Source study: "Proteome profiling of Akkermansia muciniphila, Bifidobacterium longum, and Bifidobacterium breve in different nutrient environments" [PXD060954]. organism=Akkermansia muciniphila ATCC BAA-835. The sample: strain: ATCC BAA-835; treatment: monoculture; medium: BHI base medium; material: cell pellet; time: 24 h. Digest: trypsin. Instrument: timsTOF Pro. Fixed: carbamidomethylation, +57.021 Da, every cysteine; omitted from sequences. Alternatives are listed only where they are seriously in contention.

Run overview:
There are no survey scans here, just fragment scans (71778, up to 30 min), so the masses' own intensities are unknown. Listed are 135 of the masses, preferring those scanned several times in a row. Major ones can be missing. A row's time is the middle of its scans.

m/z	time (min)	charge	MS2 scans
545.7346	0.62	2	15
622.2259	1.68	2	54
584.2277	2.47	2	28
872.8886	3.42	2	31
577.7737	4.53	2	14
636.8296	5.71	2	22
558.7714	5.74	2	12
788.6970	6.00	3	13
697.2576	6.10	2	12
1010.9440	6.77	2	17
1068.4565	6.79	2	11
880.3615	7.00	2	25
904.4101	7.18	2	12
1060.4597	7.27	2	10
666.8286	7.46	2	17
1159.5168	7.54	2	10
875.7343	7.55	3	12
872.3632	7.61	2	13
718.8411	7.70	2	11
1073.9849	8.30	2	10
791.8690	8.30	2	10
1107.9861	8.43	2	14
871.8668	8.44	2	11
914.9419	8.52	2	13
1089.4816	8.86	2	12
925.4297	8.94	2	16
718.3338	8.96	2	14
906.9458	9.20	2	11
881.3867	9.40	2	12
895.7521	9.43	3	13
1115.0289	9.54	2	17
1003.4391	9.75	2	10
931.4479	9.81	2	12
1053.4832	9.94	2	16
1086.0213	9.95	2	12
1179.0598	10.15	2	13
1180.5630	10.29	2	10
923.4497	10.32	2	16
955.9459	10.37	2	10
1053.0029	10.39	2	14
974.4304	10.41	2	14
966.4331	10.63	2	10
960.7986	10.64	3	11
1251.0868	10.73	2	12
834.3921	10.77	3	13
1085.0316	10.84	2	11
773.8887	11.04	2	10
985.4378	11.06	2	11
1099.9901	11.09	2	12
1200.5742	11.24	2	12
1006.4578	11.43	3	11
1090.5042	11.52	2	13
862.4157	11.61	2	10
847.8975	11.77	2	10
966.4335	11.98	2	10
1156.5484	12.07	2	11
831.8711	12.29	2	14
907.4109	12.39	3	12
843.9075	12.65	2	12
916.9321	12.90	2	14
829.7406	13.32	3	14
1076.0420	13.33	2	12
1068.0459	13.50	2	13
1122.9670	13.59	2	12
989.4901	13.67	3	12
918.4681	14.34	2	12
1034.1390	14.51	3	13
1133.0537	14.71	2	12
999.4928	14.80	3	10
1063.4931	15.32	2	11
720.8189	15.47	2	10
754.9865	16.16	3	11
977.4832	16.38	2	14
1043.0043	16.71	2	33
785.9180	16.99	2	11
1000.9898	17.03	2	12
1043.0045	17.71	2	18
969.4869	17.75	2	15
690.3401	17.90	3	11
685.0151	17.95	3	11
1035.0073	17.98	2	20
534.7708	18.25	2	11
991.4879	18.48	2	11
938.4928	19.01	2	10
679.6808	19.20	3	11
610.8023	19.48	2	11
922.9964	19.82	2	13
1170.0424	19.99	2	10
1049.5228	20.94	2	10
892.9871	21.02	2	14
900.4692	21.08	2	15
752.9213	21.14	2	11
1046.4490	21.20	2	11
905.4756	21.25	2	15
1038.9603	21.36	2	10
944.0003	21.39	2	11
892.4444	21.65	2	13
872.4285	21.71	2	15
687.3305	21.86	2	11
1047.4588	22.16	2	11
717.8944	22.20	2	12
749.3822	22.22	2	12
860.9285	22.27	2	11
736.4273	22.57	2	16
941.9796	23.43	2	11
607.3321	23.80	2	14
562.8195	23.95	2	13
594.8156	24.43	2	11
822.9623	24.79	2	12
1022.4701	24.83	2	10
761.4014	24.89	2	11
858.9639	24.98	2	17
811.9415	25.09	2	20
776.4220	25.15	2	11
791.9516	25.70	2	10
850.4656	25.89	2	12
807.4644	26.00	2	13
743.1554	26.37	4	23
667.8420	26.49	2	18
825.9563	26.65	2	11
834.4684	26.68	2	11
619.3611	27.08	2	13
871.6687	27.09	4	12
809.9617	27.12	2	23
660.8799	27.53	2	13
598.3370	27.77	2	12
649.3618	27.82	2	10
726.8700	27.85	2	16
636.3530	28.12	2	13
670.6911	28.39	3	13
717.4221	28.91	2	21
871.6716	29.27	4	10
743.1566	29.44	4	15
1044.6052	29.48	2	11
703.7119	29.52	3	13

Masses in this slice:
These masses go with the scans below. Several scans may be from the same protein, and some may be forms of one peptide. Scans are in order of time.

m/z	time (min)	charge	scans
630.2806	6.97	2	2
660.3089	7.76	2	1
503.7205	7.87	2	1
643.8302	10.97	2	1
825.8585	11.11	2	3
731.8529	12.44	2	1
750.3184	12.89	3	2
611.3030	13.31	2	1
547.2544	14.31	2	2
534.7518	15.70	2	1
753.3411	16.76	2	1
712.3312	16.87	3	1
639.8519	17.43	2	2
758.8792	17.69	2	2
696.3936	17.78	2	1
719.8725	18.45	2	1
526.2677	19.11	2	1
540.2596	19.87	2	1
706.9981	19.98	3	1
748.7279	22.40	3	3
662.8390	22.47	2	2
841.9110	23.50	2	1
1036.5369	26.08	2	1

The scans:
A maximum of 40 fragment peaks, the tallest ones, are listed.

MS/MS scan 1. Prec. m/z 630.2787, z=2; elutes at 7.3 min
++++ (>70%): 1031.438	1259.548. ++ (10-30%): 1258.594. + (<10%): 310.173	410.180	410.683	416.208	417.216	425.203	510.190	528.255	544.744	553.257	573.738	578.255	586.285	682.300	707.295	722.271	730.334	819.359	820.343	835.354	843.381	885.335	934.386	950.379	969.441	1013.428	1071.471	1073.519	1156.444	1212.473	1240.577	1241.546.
Fragment assignments: 310.173: y2 +YK, 425.203: y3 +D, 553.257: y4 +Q, 682.300: y5 +E, 819.359: y6 +H, 410.180: y6²⁺, 934.386: y7 +D, 1031.438: y8 +P, 573.738: y9²⁺ +D, 578.255: b5, 707.295: b6 +E, 835.354: b7 +Q, 950.379: b8 +D, 1013.428: y8-H2O, 1259.548: p, 510.190: internal DHEQ, 722.271: internal PDHEQD
Best match: LDPDHEQDYK
Chance of being right: 0.99
Source protein: Periplasmic solute binding protein (Amuc_0053, B2ULB0)

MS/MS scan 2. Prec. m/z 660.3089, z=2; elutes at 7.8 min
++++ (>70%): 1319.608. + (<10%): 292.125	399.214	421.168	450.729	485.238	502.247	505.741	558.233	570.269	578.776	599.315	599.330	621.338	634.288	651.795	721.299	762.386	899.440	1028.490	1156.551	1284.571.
Fragment assignments: 399.214: y3 +SHR, 599.330: y5 +SL, 762.386: y6 +Y, 899.440: y7 +H, 1028.490: y8 +E, 1156.551: y9 +Q, 578.776: y9²⁺, 292.125: b2 +YQ, 421.168: b3 +E, 558.233: b4 +H, 721.299: b5 +Y, 505.741: y8-H2O²⁺, 570.269: y9-NH3²⁺, 651.795: p-NH3²⁺, 1319.608: p
Best match: YQEHYSLSHR
Chance of being right: 0.99
Source protein: Transferase hexapeptide repeat containing protein (Amuc_2092, B2UPM3)

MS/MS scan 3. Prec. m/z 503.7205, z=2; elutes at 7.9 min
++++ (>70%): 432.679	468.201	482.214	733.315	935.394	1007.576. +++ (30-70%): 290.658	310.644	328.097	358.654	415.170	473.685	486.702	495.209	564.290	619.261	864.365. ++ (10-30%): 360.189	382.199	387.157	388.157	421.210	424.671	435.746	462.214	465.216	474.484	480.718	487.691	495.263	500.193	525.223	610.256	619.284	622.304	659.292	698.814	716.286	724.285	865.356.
Fragment assignments: 482.214: y3 +FCR, 619.284: y4 +H, 733.315: y5 +N, 864.365: y6 +M, 432.679: y6²⁺, 935.394: y7 +A, 468.201: y7²⁺, 388.157: b4, 525.223: b5 +H, 716.286: y5-NH3, 358.654: y5-NH3²⁺, 495.209: p-NH3²⁺
Best match: AAMNHFCR
Chance of being right: 0.99
Source protein: Periplasmic solute binding protein (Amuc_0053, B2ULB0)

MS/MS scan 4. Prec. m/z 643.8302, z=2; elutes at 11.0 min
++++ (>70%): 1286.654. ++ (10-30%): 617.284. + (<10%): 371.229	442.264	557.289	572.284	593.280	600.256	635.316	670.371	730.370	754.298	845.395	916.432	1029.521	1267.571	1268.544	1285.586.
Fragment assignments: 617.284: y5, 730.370: y6 +I, 845.395: y7 +D, 916.432: y8 +A, 1029.521: y9 +L, 371.229: b3 +KEL, 442.264: b4 +A, 557.289: b5 +D, 670.371: b6 +I, 600.256: y5-NH3, 635.316: p-NH3²⁺, 1286.654: p
Best match: KELADIPETDR
Chance of being right: 0.99
Source protein: Periplasmic solute binding protein (Amuc_0053, B2ULB0)

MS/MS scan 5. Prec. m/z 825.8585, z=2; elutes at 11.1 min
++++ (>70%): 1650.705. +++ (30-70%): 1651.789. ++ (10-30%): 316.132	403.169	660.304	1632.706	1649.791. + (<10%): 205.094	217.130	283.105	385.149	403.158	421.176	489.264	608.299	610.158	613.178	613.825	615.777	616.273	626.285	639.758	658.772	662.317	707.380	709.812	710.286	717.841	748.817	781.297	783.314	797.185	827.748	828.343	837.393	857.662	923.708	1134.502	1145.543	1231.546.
Fragment assignments: 489.264: y4, 615.777: y11²⁺, 709.812: y13²⁺ +TS, 421.176: b4, 660.304: b7 +PAA, 316.132: b3-H2O, 403.169: b4-H2O, 1650.705: p, 616.273: y11²⁺ isotope
Best match: TMTSPAAEDEENLDK
Chance of being right: 0.90
Source protein: Aminoglycoside phosphotransferase (Amuc_2100, B2UPN1)

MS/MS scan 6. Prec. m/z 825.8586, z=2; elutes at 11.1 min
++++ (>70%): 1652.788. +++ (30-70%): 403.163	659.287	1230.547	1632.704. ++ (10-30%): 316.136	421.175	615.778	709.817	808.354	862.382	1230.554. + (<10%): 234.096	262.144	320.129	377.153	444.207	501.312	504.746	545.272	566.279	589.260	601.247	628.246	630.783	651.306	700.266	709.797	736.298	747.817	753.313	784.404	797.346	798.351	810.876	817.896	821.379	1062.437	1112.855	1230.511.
The same precursor as scan 5 and at about the same time. The peaks in common include scan 5's b4, y11²⁺ and y13²⁺.
Fragment assignments: 262.144: y2 +DK, 862.382: y7, 1062.437: y9 +AE, 1230.547: y11 +PA, 615.778: y11²⁺, 659.287: y12²⁺ +S, 709.817: y13²⁺ +T, 421.175: b4, 589.260: b6 +PA, 316.136: b3-H2O, 403.163: b4-H2O, 320.129: internal MTS
Best match: TMTSPAAEDEENLDK
Chance of being right: 0.90
Source protein: Aminoglycoside phosphotransferase (Amuc_2100, B2UPN1)

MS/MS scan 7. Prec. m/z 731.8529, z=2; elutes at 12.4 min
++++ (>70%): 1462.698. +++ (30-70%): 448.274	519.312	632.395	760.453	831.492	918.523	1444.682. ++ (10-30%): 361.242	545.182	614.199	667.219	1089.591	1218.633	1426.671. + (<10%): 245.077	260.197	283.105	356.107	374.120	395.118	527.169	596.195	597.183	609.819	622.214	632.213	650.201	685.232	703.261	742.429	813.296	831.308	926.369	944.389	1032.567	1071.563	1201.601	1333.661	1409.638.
Fragment assignments: 260.197: y2 +LK, 361.242: y3 +T, 448.274: y4 +S, 519.312: y5 +A, 632.395: y6 +L, 760.453: y7 +Q, 831.492: y8 +A, 918.523: y9 +S, 1032.567: y10 +N, 1089.591: y11 +G, 1218.633: y12 +E, 609.819: y12²⁺, 1333.661: y13 +D, 245.077: b2 +ED, 374.120: b3 +E, 545.182: b5 +GN, 632.213: b6 +S, 703.261: b7 +A, 831.308: b8 +Q, 944.389: b9 +L, 1071.563: y11-H2O, 1201.601: y12-NH3, 356.107: b3-H2O, 527.169: b5-H2O, 614.199: b6-H2O, 685.232: b7-H2O, 813.296: b8-H2O, 926.369: b9-H2O, 1462.698: p
Best match: EDEGNSAQLASTLK
Chance of being right: 0.99
Source protein: Periplasmic solute binding protein (Amuc_0053, B2ULB0)

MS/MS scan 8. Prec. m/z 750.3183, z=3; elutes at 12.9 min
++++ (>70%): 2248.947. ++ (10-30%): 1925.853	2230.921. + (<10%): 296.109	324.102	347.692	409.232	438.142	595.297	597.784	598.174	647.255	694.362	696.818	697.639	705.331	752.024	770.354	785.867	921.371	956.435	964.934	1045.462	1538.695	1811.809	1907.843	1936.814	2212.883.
Fragment assignments: 409.232: y3 +HPR, 595.297: y5 +AD, 694.362: y6 +V, 597.784: y10²⁺, 705.331: y12²⁺ +NT, 1538.695: y13 +E, 1811.809: y15 +CI, 1925.853: y16 +N, 324.102: b2 +CY, 438.142: b3 +N, 598.174: b4 +C, 647.255: b10²⁺, 696.818: y12-NH3²⁺, 1907.843: y16-H2O, 296.109: a2, 2248.947: p
Best match: CYNCIENTHTFDVADHPR
Chance of being right: 0.99
Source protein: Aminoglycoside phosphotransferase (Amuc_2100, B2UPN1)

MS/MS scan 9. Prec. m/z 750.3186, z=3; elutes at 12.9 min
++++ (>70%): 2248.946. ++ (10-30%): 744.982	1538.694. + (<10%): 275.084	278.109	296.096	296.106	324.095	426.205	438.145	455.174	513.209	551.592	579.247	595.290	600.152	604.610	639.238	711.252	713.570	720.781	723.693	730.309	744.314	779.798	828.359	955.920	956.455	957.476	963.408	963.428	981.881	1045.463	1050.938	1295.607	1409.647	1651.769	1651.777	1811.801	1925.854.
The same precursor as scan 8 and at about the same time. Shared peaks include that scan's b2, b3, y5, y13, y15 and y16.
Fragment assignments: 595.290: y5, 956.455: y8 +FDV, 1295.607: y11 +THT, 1409.647: y12 +N, 1538.694: y13 +E, 1651.777: y14 +I, 1811.801: y15 +C, 604.610: y15³⁺, 1925.854: y16 +N, 963.428: y16²⁺, 324.095: b2 +CY, 438.145: b3 +N, 711.252: b5 +CI, 720.781: b11²⁺, 296.106: a2, 744.314: p-H2O³⁺, 2248.946: p
Best match: CYNCIENTHTFDVADHPR
Chance of being right: 0.99
Source protein: Aminoglycoside phosphotransferase (Amuc_2100, B2UPN1)

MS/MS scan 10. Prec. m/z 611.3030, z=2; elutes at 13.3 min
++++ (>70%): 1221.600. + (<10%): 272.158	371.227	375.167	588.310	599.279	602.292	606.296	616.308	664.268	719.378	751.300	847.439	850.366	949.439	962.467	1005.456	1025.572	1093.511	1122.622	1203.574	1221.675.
Fragment assignments: 606.296: y5, 719.378: y6 +L, 847.439: y7 +Q, 962.467: y8 +D, 1093.511: y9 +M, 375.167: b3 +KMD, 616.308: b5 +QL, 599.279: b5-NH3, 588.310: a5, 602.292: p-H2O²⁺, 1221.600: p
Best match: KMDQLSSWAR
Chance of being right: 0.99
Source protein: Periplasmic solute binding protein (Amuc_0053, B2ULB0)

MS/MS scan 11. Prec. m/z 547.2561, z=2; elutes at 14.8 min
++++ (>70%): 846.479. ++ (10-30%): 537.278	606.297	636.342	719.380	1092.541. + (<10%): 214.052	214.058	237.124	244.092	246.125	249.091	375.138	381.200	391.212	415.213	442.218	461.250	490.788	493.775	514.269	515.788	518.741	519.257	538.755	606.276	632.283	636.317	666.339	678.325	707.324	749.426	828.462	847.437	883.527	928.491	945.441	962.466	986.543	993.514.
Relative to scan 10, the neutral mass is about 128.09 Da lighter. Recurring here: scan 10's y5, y6, y7 and y8.
Fragment assignments: 606.297: y5, 719.380: y6 +L, 847.437: y7 +Q, 962.466: y8 +D, 415.213: y3-NH3, 945.441: y8-NH3
Best match: MDQLSSWAR
Chance of being right: 0.99
Source protein: Periplasmic solute binding protein (Amuc_0053, B2ULB0)

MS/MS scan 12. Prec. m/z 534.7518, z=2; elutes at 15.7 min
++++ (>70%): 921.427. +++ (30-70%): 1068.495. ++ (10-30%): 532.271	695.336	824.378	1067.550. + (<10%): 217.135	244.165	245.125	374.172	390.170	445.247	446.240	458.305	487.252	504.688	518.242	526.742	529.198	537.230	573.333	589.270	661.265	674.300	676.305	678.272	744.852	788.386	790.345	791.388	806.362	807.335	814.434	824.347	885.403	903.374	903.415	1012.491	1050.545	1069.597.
Fragment assignments: 244.165: y2 +PK, 445.247: y4 +SN, 532.271: y5 +S, 695.336: y6 +Y, 824.378: y7 +E, 921.427: y8 +P, 245.125: b2 +FP, 374.172: b3 +E, 537.230: b4 +Y, 806.362: y7-H2O, 903.415: y8-H2O, 807.335: b7-H2O, 217.135: a2, 1068.495: p, 678.272: internal PEYSSN
Best match: FPEYSSNPK
Chance of being right: 0.99
Source protein: Periplasmic solute binding protein (Amuc_0053, B2ULB0)

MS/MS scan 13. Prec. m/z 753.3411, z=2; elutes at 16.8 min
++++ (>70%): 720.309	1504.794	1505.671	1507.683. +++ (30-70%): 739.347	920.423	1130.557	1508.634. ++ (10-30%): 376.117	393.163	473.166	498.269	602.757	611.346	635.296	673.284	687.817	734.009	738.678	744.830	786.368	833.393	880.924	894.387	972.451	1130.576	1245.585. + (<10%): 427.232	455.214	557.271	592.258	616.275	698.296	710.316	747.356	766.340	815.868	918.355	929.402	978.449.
Fragment assignments: 720.309: y6, 833.393: y7 +L, 920.423: y8 +S, 1130.557: y10 +PL, 1245.585: y11 +D, 687.817: y12²⁺ +E, 376.117: b3 +MED, 473.166: b4 +P, 673.284: b6 +LS, 786.368: b7 +L, 557.271: y10-NH3²⁺, 744.830: p-NH3²⁺, 1505.671: p, 455.214: internal EDPL
Best match: MEDPLSLEQCAGR
Chance of being right: 0.99
Source protein: LUD domain-containing protein (Amuc_1287, B2URM7)

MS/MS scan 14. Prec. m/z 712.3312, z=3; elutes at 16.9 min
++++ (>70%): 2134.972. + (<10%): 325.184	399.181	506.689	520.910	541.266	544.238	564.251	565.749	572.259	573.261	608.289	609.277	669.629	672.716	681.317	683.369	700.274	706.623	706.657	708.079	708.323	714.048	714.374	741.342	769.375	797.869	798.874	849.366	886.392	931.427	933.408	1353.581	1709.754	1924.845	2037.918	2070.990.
Fragment assignments: 933.408: y7, 564.251: y9²⁺ +GH, 1353.581: y11 +PE, 797.869: y14²⁺ +GLA, 1709.754: y15 +D, 1924.845: y17 +NT, 2037.918: y18 +I, 325.184: b3 +PIN, 541.266: b5 +TD, 706.657: p-NH3³⁺, 2134.972: p
Best match: PINTDGLAPEGHTFESM(+15.99)FR
Chance of being right: 0.90
Source protein: Periplasmic solute binding protein (Amuc_0053, B2ULB0)

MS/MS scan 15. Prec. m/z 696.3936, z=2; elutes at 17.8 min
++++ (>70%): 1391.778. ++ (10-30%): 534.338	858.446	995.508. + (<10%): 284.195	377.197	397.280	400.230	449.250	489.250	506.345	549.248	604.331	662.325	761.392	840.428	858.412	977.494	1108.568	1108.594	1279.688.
Fragment assignments: 377.197: y3 +MAR, 549.248: y5 +GD, 662.325: y6 +L, 761.392: y7 +V, 858.446: y8 +P, 995.508: y9 +H, 1108.594: y10 +L, 604.331: y11²⁺ +V, 284.195: b3 +IAV, 397.280: b4 +L, 534.338: b5 +H, 840.428: y8-H2O, 977.494: y9-H2O, 489.250: y9-H2O²⁺, 506.345: a5, 1391.778: p
Best match: IAVLHPVLGDMAR
Chance of being right: 0.99
Source protein: Periplasmic solute binding protein (Amuc_0053, B2ULB0)

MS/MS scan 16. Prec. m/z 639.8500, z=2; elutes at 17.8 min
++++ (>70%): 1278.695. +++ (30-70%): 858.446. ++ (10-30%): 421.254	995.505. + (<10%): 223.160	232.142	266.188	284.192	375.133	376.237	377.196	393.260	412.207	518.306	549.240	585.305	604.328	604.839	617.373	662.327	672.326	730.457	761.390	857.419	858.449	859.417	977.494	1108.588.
Against scan 15, the neutral mass is about 113.09 Da lighter. Shared peaks include that scan's y3, y5, y6, y7, y8, y9, y10 and y11²⁺. Shifted by that mass: scan 15's b4 to 284.192 (b3 here), b5 to 421.254 (b4 here).
Fragment assignments: 377.196: y3 +MAR, 549.240: y5 +GD, 662.327: y6 +L, 761.390: y7 +V, 858.449: y8 +P, 995.505: y9 +H, 1108.588: y10 +L, 604.328: y11²⁺ +V, 284.192: b3 +AVL, 421.254: b4 +H, 518.306: b5 +P, 617.373: b6 +V, 730.457: b7 +L, 977.494: y9-H2O, 266.188: b3-H2O, 393.260: a4, 1278.695: p, 375.133: internal GDMA
Best match: AVLHPVLGDMAR
Chance of being right: 0.99
Source protein: Periplasmic solute binding protein (Amuc_0053, B2ULB0)

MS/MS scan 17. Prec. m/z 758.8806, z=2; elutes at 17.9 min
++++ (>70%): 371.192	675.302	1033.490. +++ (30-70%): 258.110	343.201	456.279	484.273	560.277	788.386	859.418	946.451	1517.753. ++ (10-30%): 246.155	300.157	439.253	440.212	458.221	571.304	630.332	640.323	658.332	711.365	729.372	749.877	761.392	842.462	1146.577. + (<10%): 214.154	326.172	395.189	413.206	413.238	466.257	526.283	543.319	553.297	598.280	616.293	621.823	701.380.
Fragment assignments: 246.155: y2 +AR, 560.277: y6, 675.302: y7 +D, 788.386: y8 +L, 859.418: y9 +A, 946.451: y10 +S, 1033.490: y11 +S, 1146.577: y12 +L, 630.332: y13²⁺ +L, 258.110: b3 +AGE, 371.192: b4 +L, 484.273: b5 +L, 571.304: b6 +S, 658.332: b7 +S, 729.372: b8 +A, 842.462: b9 +L, 621.823: y13-NH3²⁺, 466.257: b5-H2O, 553.297: b6-H2O, 640.323: b7-H2O, 711.365: b8-H2O, 456.279: a5, 701.380: a8, 749.877: p-H2O²⁺, 300.157: internal GEL, 413.238: internal GELL
Best match: AGELLSSALDGAADAR
Chance of being right: 0.99
Source protein: TIGR03790 family protein (Amuc_0199, B2UM94)

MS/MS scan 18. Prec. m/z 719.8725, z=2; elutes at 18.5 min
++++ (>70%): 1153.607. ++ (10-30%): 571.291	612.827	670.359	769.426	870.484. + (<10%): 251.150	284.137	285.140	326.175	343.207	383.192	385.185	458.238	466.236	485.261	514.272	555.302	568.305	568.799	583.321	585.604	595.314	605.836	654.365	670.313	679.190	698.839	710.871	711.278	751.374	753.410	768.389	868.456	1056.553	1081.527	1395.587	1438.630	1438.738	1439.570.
Fragment assignments: 343.207: y3 +PAR, 514.272: y5 +GN, 571.291: y6 +G, 670.359: y7 +V, 769.426: y8 +V, 870.484: y9 +T, 1056.553: y10 +W, 1153.607: y11 +P, 612.827: y12²⁺ +A, 383.192: b4, 670.313: b6 +WT, 868.456: b8 +VV, 568.305: y11-H2O²⁺, 568.799: y11-NH3²⁺, 751.374: b7-H2O, 710.871: p-H2O²⁺, 1438.738: p, 284.137: internal PW, 385.185: internal PWT, 583.321: internal PWTVV
Best match: DVAPWTVVGGNPAR
Chance of being right: 0.99
Source protein: Transferase hexapeptide repeat containing protein (Amuc_2092, B2UPM3)

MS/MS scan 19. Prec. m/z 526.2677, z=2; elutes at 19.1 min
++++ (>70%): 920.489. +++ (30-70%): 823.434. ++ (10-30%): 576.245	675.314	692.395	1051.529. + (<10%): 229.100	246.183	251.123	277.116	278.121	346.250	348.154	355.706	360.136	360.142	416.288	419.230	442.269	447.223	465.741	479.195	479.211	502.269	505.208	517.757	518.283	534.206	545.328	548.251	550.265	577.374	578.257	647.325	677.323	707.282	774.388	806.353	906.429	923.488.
Fragment assignments: 246.183: y2 +VK, 416.288: y4 +AV, 545.328: y5 +E, 692.395: y6 +F, 823.434: y7 +M, 920.489: y8 +P, 229.100: b2 +MP, 360.142: b3 +M, 707.282: b6 +FEA, 806.353: b7 +V, 517.757: p-NH3²⁺, 1051.529: p, 277.116: internal FE, 348.154: internal FEA, 447.223: internal FEAV, 479.195: internal MFEA, 505.208: internal PMFE, 576.245: internal PMFEA, 675.314: internal PMFEAV
Best match: MPMFEAVVK
Chance of being right: 0.99
Source protein: Aminoglycoside phosphotransferase (Amuc_2100, B2UPN1)

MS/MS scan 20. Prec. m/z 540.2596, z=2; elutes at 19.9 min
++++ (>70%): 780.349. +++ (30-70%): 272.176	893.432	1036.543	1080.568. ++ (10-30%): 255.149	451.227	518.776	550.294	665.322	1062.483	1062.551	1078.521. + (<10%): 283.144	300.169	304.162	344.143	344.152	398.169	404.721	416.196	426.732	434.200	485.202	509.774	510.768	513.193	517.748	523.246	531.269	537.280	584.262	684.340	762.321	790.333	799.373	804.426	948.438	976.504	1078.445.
Fragment assignments: 304.162: y2 +ER, 451.227: y3 +F, 550.294: y4 +V, 665.322: y5 +D, 780.349: y6 +D, 893.432: y7 +L, 300.169: b2 +WL, 434.200: y3-NH3, 272.176: a2, 344.143: internal LDD
Best match: WLDDVFER
Chance of being right: 0.99
Source protein: TIGR03790 family protein (Amuc_0199, B2UM94)

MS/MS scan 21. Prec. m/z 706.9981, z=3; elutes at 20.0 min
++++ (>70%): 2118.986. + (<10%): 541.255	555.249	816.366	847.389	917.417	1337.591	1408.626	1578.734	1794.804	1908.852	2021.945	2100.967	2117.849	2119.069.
Compared with scan 14, the neutral mass is about 16.00 Da lighter. Recurring here: that scan's b5. Shifted by that mass: scan 14's y7 to 917.417, y11 to 1337.591, y17 to 1908.852, y18 to 2021.945.
Fragment assignments: 816.366: y6, 917.417: y7 +T, 1337.591: y11, 1408.626: y12 +A, 1578.734: y14 +GL, 847.389: y15²⁺ +D, 1794.804: y16 +T, 1908.852: y17 +N, 2021.945: y18 +I, 541.255: b5, 2118.986: p
Best match: PINTDGLAPEGHTFESMFR
Chance of being right: 0.99
Source protein: Periplasmic solute binding protein (Amuc_0053, B2ULB0)

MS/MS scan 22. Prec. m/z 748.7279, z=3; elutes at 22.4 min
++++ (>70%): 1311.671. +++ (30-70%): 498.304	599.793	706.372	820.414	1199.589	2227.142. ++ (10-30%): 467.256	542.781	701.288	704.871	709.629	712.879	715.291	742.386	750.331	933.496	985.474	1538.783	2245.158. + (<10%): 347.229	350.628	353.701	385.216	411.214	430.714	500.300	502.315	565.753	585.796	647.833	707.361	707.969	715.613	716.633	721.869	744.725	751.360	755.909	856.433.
Fragment assignments: 347.229: y3 +LSK, 706.372: y6 +PDF, 820.414: y7 +N, 933.496: y8 +L, 467.256: y8²⁺, 385.216: b3 +RLD, 498.304: b4 +I, 742.386: b6 +PM(+15.99), 985.474: b8 +DQ, 542.781: b9²⁺ +V, 599.793: b10²⁺ +N, 1311.671: b11 +L, 712.879: b12²⁺ +L, 1538.783: b13 +N, 647.833: b11-NH3²⁺, 701.288: internal PM(+15.99)DQVN
Best match: RLDIPM(+15.99)DQVNLLNPDFLSK
Chance of being right: 0.99
Source protein: Small ribosomal subunit protein bS18 (Amuc_0094, B2ULP5)

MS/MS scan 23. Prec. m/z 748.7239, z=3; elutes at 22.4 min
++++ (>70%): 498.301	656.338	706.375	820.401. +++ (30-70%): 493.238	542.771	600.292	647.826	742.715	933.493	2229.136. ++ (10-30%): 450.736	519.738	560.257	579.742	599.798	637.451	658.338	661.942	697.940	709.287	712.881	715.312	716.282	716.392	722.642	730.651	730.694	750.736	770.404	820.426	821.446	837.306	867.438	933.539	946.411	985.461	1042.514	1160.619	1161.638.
Same precursor as scan 22 and at about the same time. Recurring here: scan 22's b4, b8, b9²⁺, b10²⁺, b12²⁺, y6, y7 and y8.
Fragment assignments: 706.375: y6, 820.426: y7 +N, 933.493: y8 +L, 1160.619: y10 +NL, 498.301: b4, 985.461: b8, 493.238: b8²⁺, 542.771: b9²⁺ +V, 599.798: b10²⁺ +N, 656.338: b11²⁺ +L, 712.881: b12²⁺ +L, 647.826: b11-NH3²⁺, 867.438: b15-NH3²⁺, 742.715: p-H2O³⁺
Best match: RLDIPM(+15.99)DQVNLLNPDFLSK
Chance of being right: 0.90
Source protein: Small ribosomal subunit protein bS18 (Amuc_0094, B2ULP5)

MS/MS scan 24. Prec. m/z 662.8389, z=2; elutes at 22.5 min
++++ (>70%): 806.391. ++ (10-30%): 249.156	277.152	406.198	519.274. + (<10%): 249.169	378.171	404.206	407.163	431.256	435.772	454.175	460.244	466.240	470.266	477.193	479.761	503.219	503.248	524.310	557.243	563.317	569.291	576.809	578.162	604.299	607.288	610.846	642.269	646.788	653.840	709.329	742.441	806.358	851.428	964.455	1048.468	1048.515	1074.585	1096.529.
Fragment assignments: 709.329: y6, 806.391: y7 +P, 460.244: y8²⁺ +I, 1048.515: y9 +E, 277.152: b2 +YL, 406.198: b3 +E, 519.274: b4 +I, 964.455: b9, 249.156: a2, 653.840: p-H2O²⁺
Best match: YLEIPGSGFWR
Chance of being right: 0.90
Source protein: Aminoglycoside phosphotransferase (Amuc_2100, B2UPN1)

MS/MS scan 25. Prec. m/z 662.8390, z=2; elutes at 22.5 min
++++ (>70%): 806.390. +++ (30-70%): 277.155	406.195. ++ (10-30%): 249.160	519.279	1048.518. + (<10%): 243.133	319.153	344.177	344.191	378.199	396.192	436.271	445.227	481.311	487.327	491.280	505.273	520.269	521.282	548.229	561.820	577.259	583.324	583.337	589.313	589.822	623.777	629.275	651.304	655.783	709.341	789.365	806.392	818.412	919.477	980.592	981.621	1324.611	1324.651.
The same precursor as scan 24 and at about the same time. The peaks in common include scan 24's b2, b3, b4, y6, y7 and y9.
Fragment assignments: 709.341: y6, 806.392: y7 +P, 919.477: y8 +I, 1048.518: y9 +E, 277.155: b2 +YL, 406.195: b3 +E, 519.279: b4 +I, 789.365: y7-NH3, 249.160: a2, 378.199: a3, 243.133: internal LE
Best match: YLEIPGSGFWR
Chance of being right: 0.90
Source protein: Aminoglycoside phosphotransferase (Amuc_2100, B2UPN1)

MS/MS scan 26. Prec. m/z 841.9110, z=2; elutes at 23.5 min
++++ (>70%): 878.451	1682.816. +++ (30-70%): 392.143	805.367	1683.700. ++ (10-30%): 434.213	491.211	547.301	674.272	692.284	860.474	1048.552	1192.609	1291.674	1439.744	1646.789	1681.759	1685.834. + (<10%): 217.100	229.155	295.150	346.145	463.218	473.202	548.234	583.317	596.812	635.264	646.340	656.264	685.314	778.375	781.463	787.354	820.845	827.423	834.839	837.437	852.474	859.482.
Fragment assignments: 434.213: y3 +VCR, 547.301: y4 +L, 878.451: y7 +PSF, 1048.552: y9 +GL, 1192.609: y11 +GS, 596.812: y11²⁺, 1291.674: y12 +V, 646.340: y12²⁺, 392.143: b3 +EDF, 491.211: b4 +V, 548.234: b5 +G, 635.264: b6 +S, 692.284: b7 +G, 805.367: b8 +L, 473.202: b4-H2O, 674.272: b7-H2O, 787.354: b8-H2O, 463.218: a4, 1682.816: p
Best match: EDFVGSGLPSFLVCR
Chance of being right: 0.99
Source protein: TIGR03790 family protein (Amuc_0199, B2UM94)

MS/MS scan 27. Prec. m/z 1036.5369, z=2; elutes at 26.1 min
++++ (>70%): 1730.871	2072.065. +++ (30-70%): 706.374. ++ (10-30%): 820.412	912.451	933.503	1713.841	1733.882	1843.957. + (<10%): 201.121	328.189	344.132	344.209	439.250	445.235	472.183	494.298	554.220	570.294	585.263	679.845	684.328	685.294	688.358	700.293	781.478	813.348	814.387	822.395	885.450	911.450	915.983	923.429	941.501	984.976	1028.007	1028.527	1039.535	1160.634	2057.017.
Compared with scan 23, the neutral mass is about 172.09 Da lighter. Shared peaks include that scan's y6, y7, y8 and y10.
Fragment assignments: 494.298: y4, 706.374: y6 +PD, 820.412: y7 +N, 933.503: y8 +L, 1160.634: y10 +NL, 1730.871: y15, 1843.957: y16 +I, 439.250: b4, 570.294: b5 +M, 912.451: b8 +DQV, 688.358: y6-H2O, 1713.841: y15-NH3, 201.121: a2, 1028.007: p-NH3²⁺, 2072.065: p, 472.183: internal PMDQ, 685.294: internal PMDQVN
Best match: LDIPMDQVNLLNPDFLSK
Chance of being right: 0.99
Source protein: Small ribosomal subunit protein bS18 (Amuc_0094, B2ULP5)

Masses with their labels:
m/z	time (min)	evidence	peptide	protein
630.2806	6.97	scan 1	LDPDHEQDYK	Periplasmic solute binding protein (B2ULB0)
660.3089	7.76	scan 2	YQEHYSLSHR	Transferase hexapeptide repeat containing protein (B2UPM3)
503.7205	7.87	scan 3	AAMNHFCR	Periplasmic solute binding protein (B2ULB0)
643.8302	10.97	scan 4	KELADIPETDR	Periplasmic solute binding protein (B2ULB0)
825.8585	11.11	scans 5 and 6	TMTSPAAEDEENLDK	Aminoglycoside phosphotransferase (B2UPN1)
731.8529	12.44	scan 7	EDEGNSAQLASTLK	Periplasmic solute binding protein (B2ULB0)
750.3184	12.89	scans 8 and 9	CYNCIENTHTFDVADHPR	Aminoglycoside phosphotransferase (B2UPN1)
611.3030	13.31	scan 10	KMDQLSSWAR	Periplasmic solute binding protein (B2ULB0)
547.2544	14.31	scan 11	MDQLSSWAR	Periplasmic solute binding protein (B2ULB0)
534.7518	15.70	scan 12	FPEYSSNPK	Periplasmic solute binding protein (B2ULB0)
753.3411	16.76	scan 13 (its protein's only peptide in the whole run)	MEDPLSLEQCAGR	LUD domain-containing protein (B2URM7) (rests on one peptide)
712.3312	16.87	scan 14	PINTDGLAPEGHTFESM(+15.99)FR	Periplasmic solute binding protein (B2ULB0)
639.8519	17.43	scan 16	AVLHPVLGDMAR	Periplasmic solute binding protein (B2ULB0)
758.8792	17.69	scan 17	AGELLSSALDGAADAR	TIGR03790 family protein (B2UM94)
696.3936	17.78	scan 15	IAVLHPVLGDMAR	Periplasmic solute binding protein (B2ULB0)
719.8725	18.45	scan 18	DVAPWTVVGGNPAR	Transferase hexapeptide repeat containing protein (B2UPM3)
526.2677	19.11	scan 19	MPMFEAVVK	Aminoglycoside phosphotransferase (B2UPN1)
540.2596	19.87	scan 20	WLDDVFER	TIGR03790 family protein (B2UM94)
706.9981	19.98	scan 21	PINTDGLAPEGHTFESMFR	Periplasmic solute binding protein (B2ULB0)
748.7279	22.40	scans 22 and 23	RLDIPM(+15.99)DQVNLLNPDFLSK	Small ribosomal subunit protein bS18 (B2ULP5)
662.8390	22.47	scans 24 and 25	YLEIPGSGFWR	Aminoglycoside phosphotransferase (B2UPN1)
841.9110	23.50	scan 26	EDFVGSGLPSFLVCR	TIGR03790 family protein (B2UM94)
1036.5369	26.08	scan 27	LDIPMDQVNLLNPDFLSK	Small ribosomal subunit protein bS18 (B2ULP5)

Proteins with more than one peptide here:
- Scans 1, 3, 4, 7, 10, 11, 12, 14, 15, 16 and 21: 10 peptides of Periplasmic solute binding protein (Amuc_0053, B2ULB0). These scans cover residues 32-44, 164-173, 182-202, 209-216, 231-244, 255-263 and 279-297 of its 313 residues.
- Scans 2 and 18: 2 peptides of Transferase hexapeptide repeat containing protein (Amuc_2092, B2UPM3). These scans cover residues 6-15 and 158-171 of its 179 residues.
- Scans 5, 6, 8, 9, 19, 24 and 25: 4 peptides of Aminoglycoside phosphotransferase (Amuc_2100, B2UPN1). These scans cover residues 112-140, 269-283 and 288-296 of its 382 residues.
- Scans 17, 20 and 26: 3 peptides of TIGR03790 family protein (Amuc_0199, B2UM94). These scans cover residues 170-184, 226-233 and 439-454 of its 512 residues.
- Scans 22, 23 and 27: 2 peptides of Small ribosomal subunit protein bS18 (Amuc_0094, B2ULP5). These scans cover residues 25-43 of its 81 residues.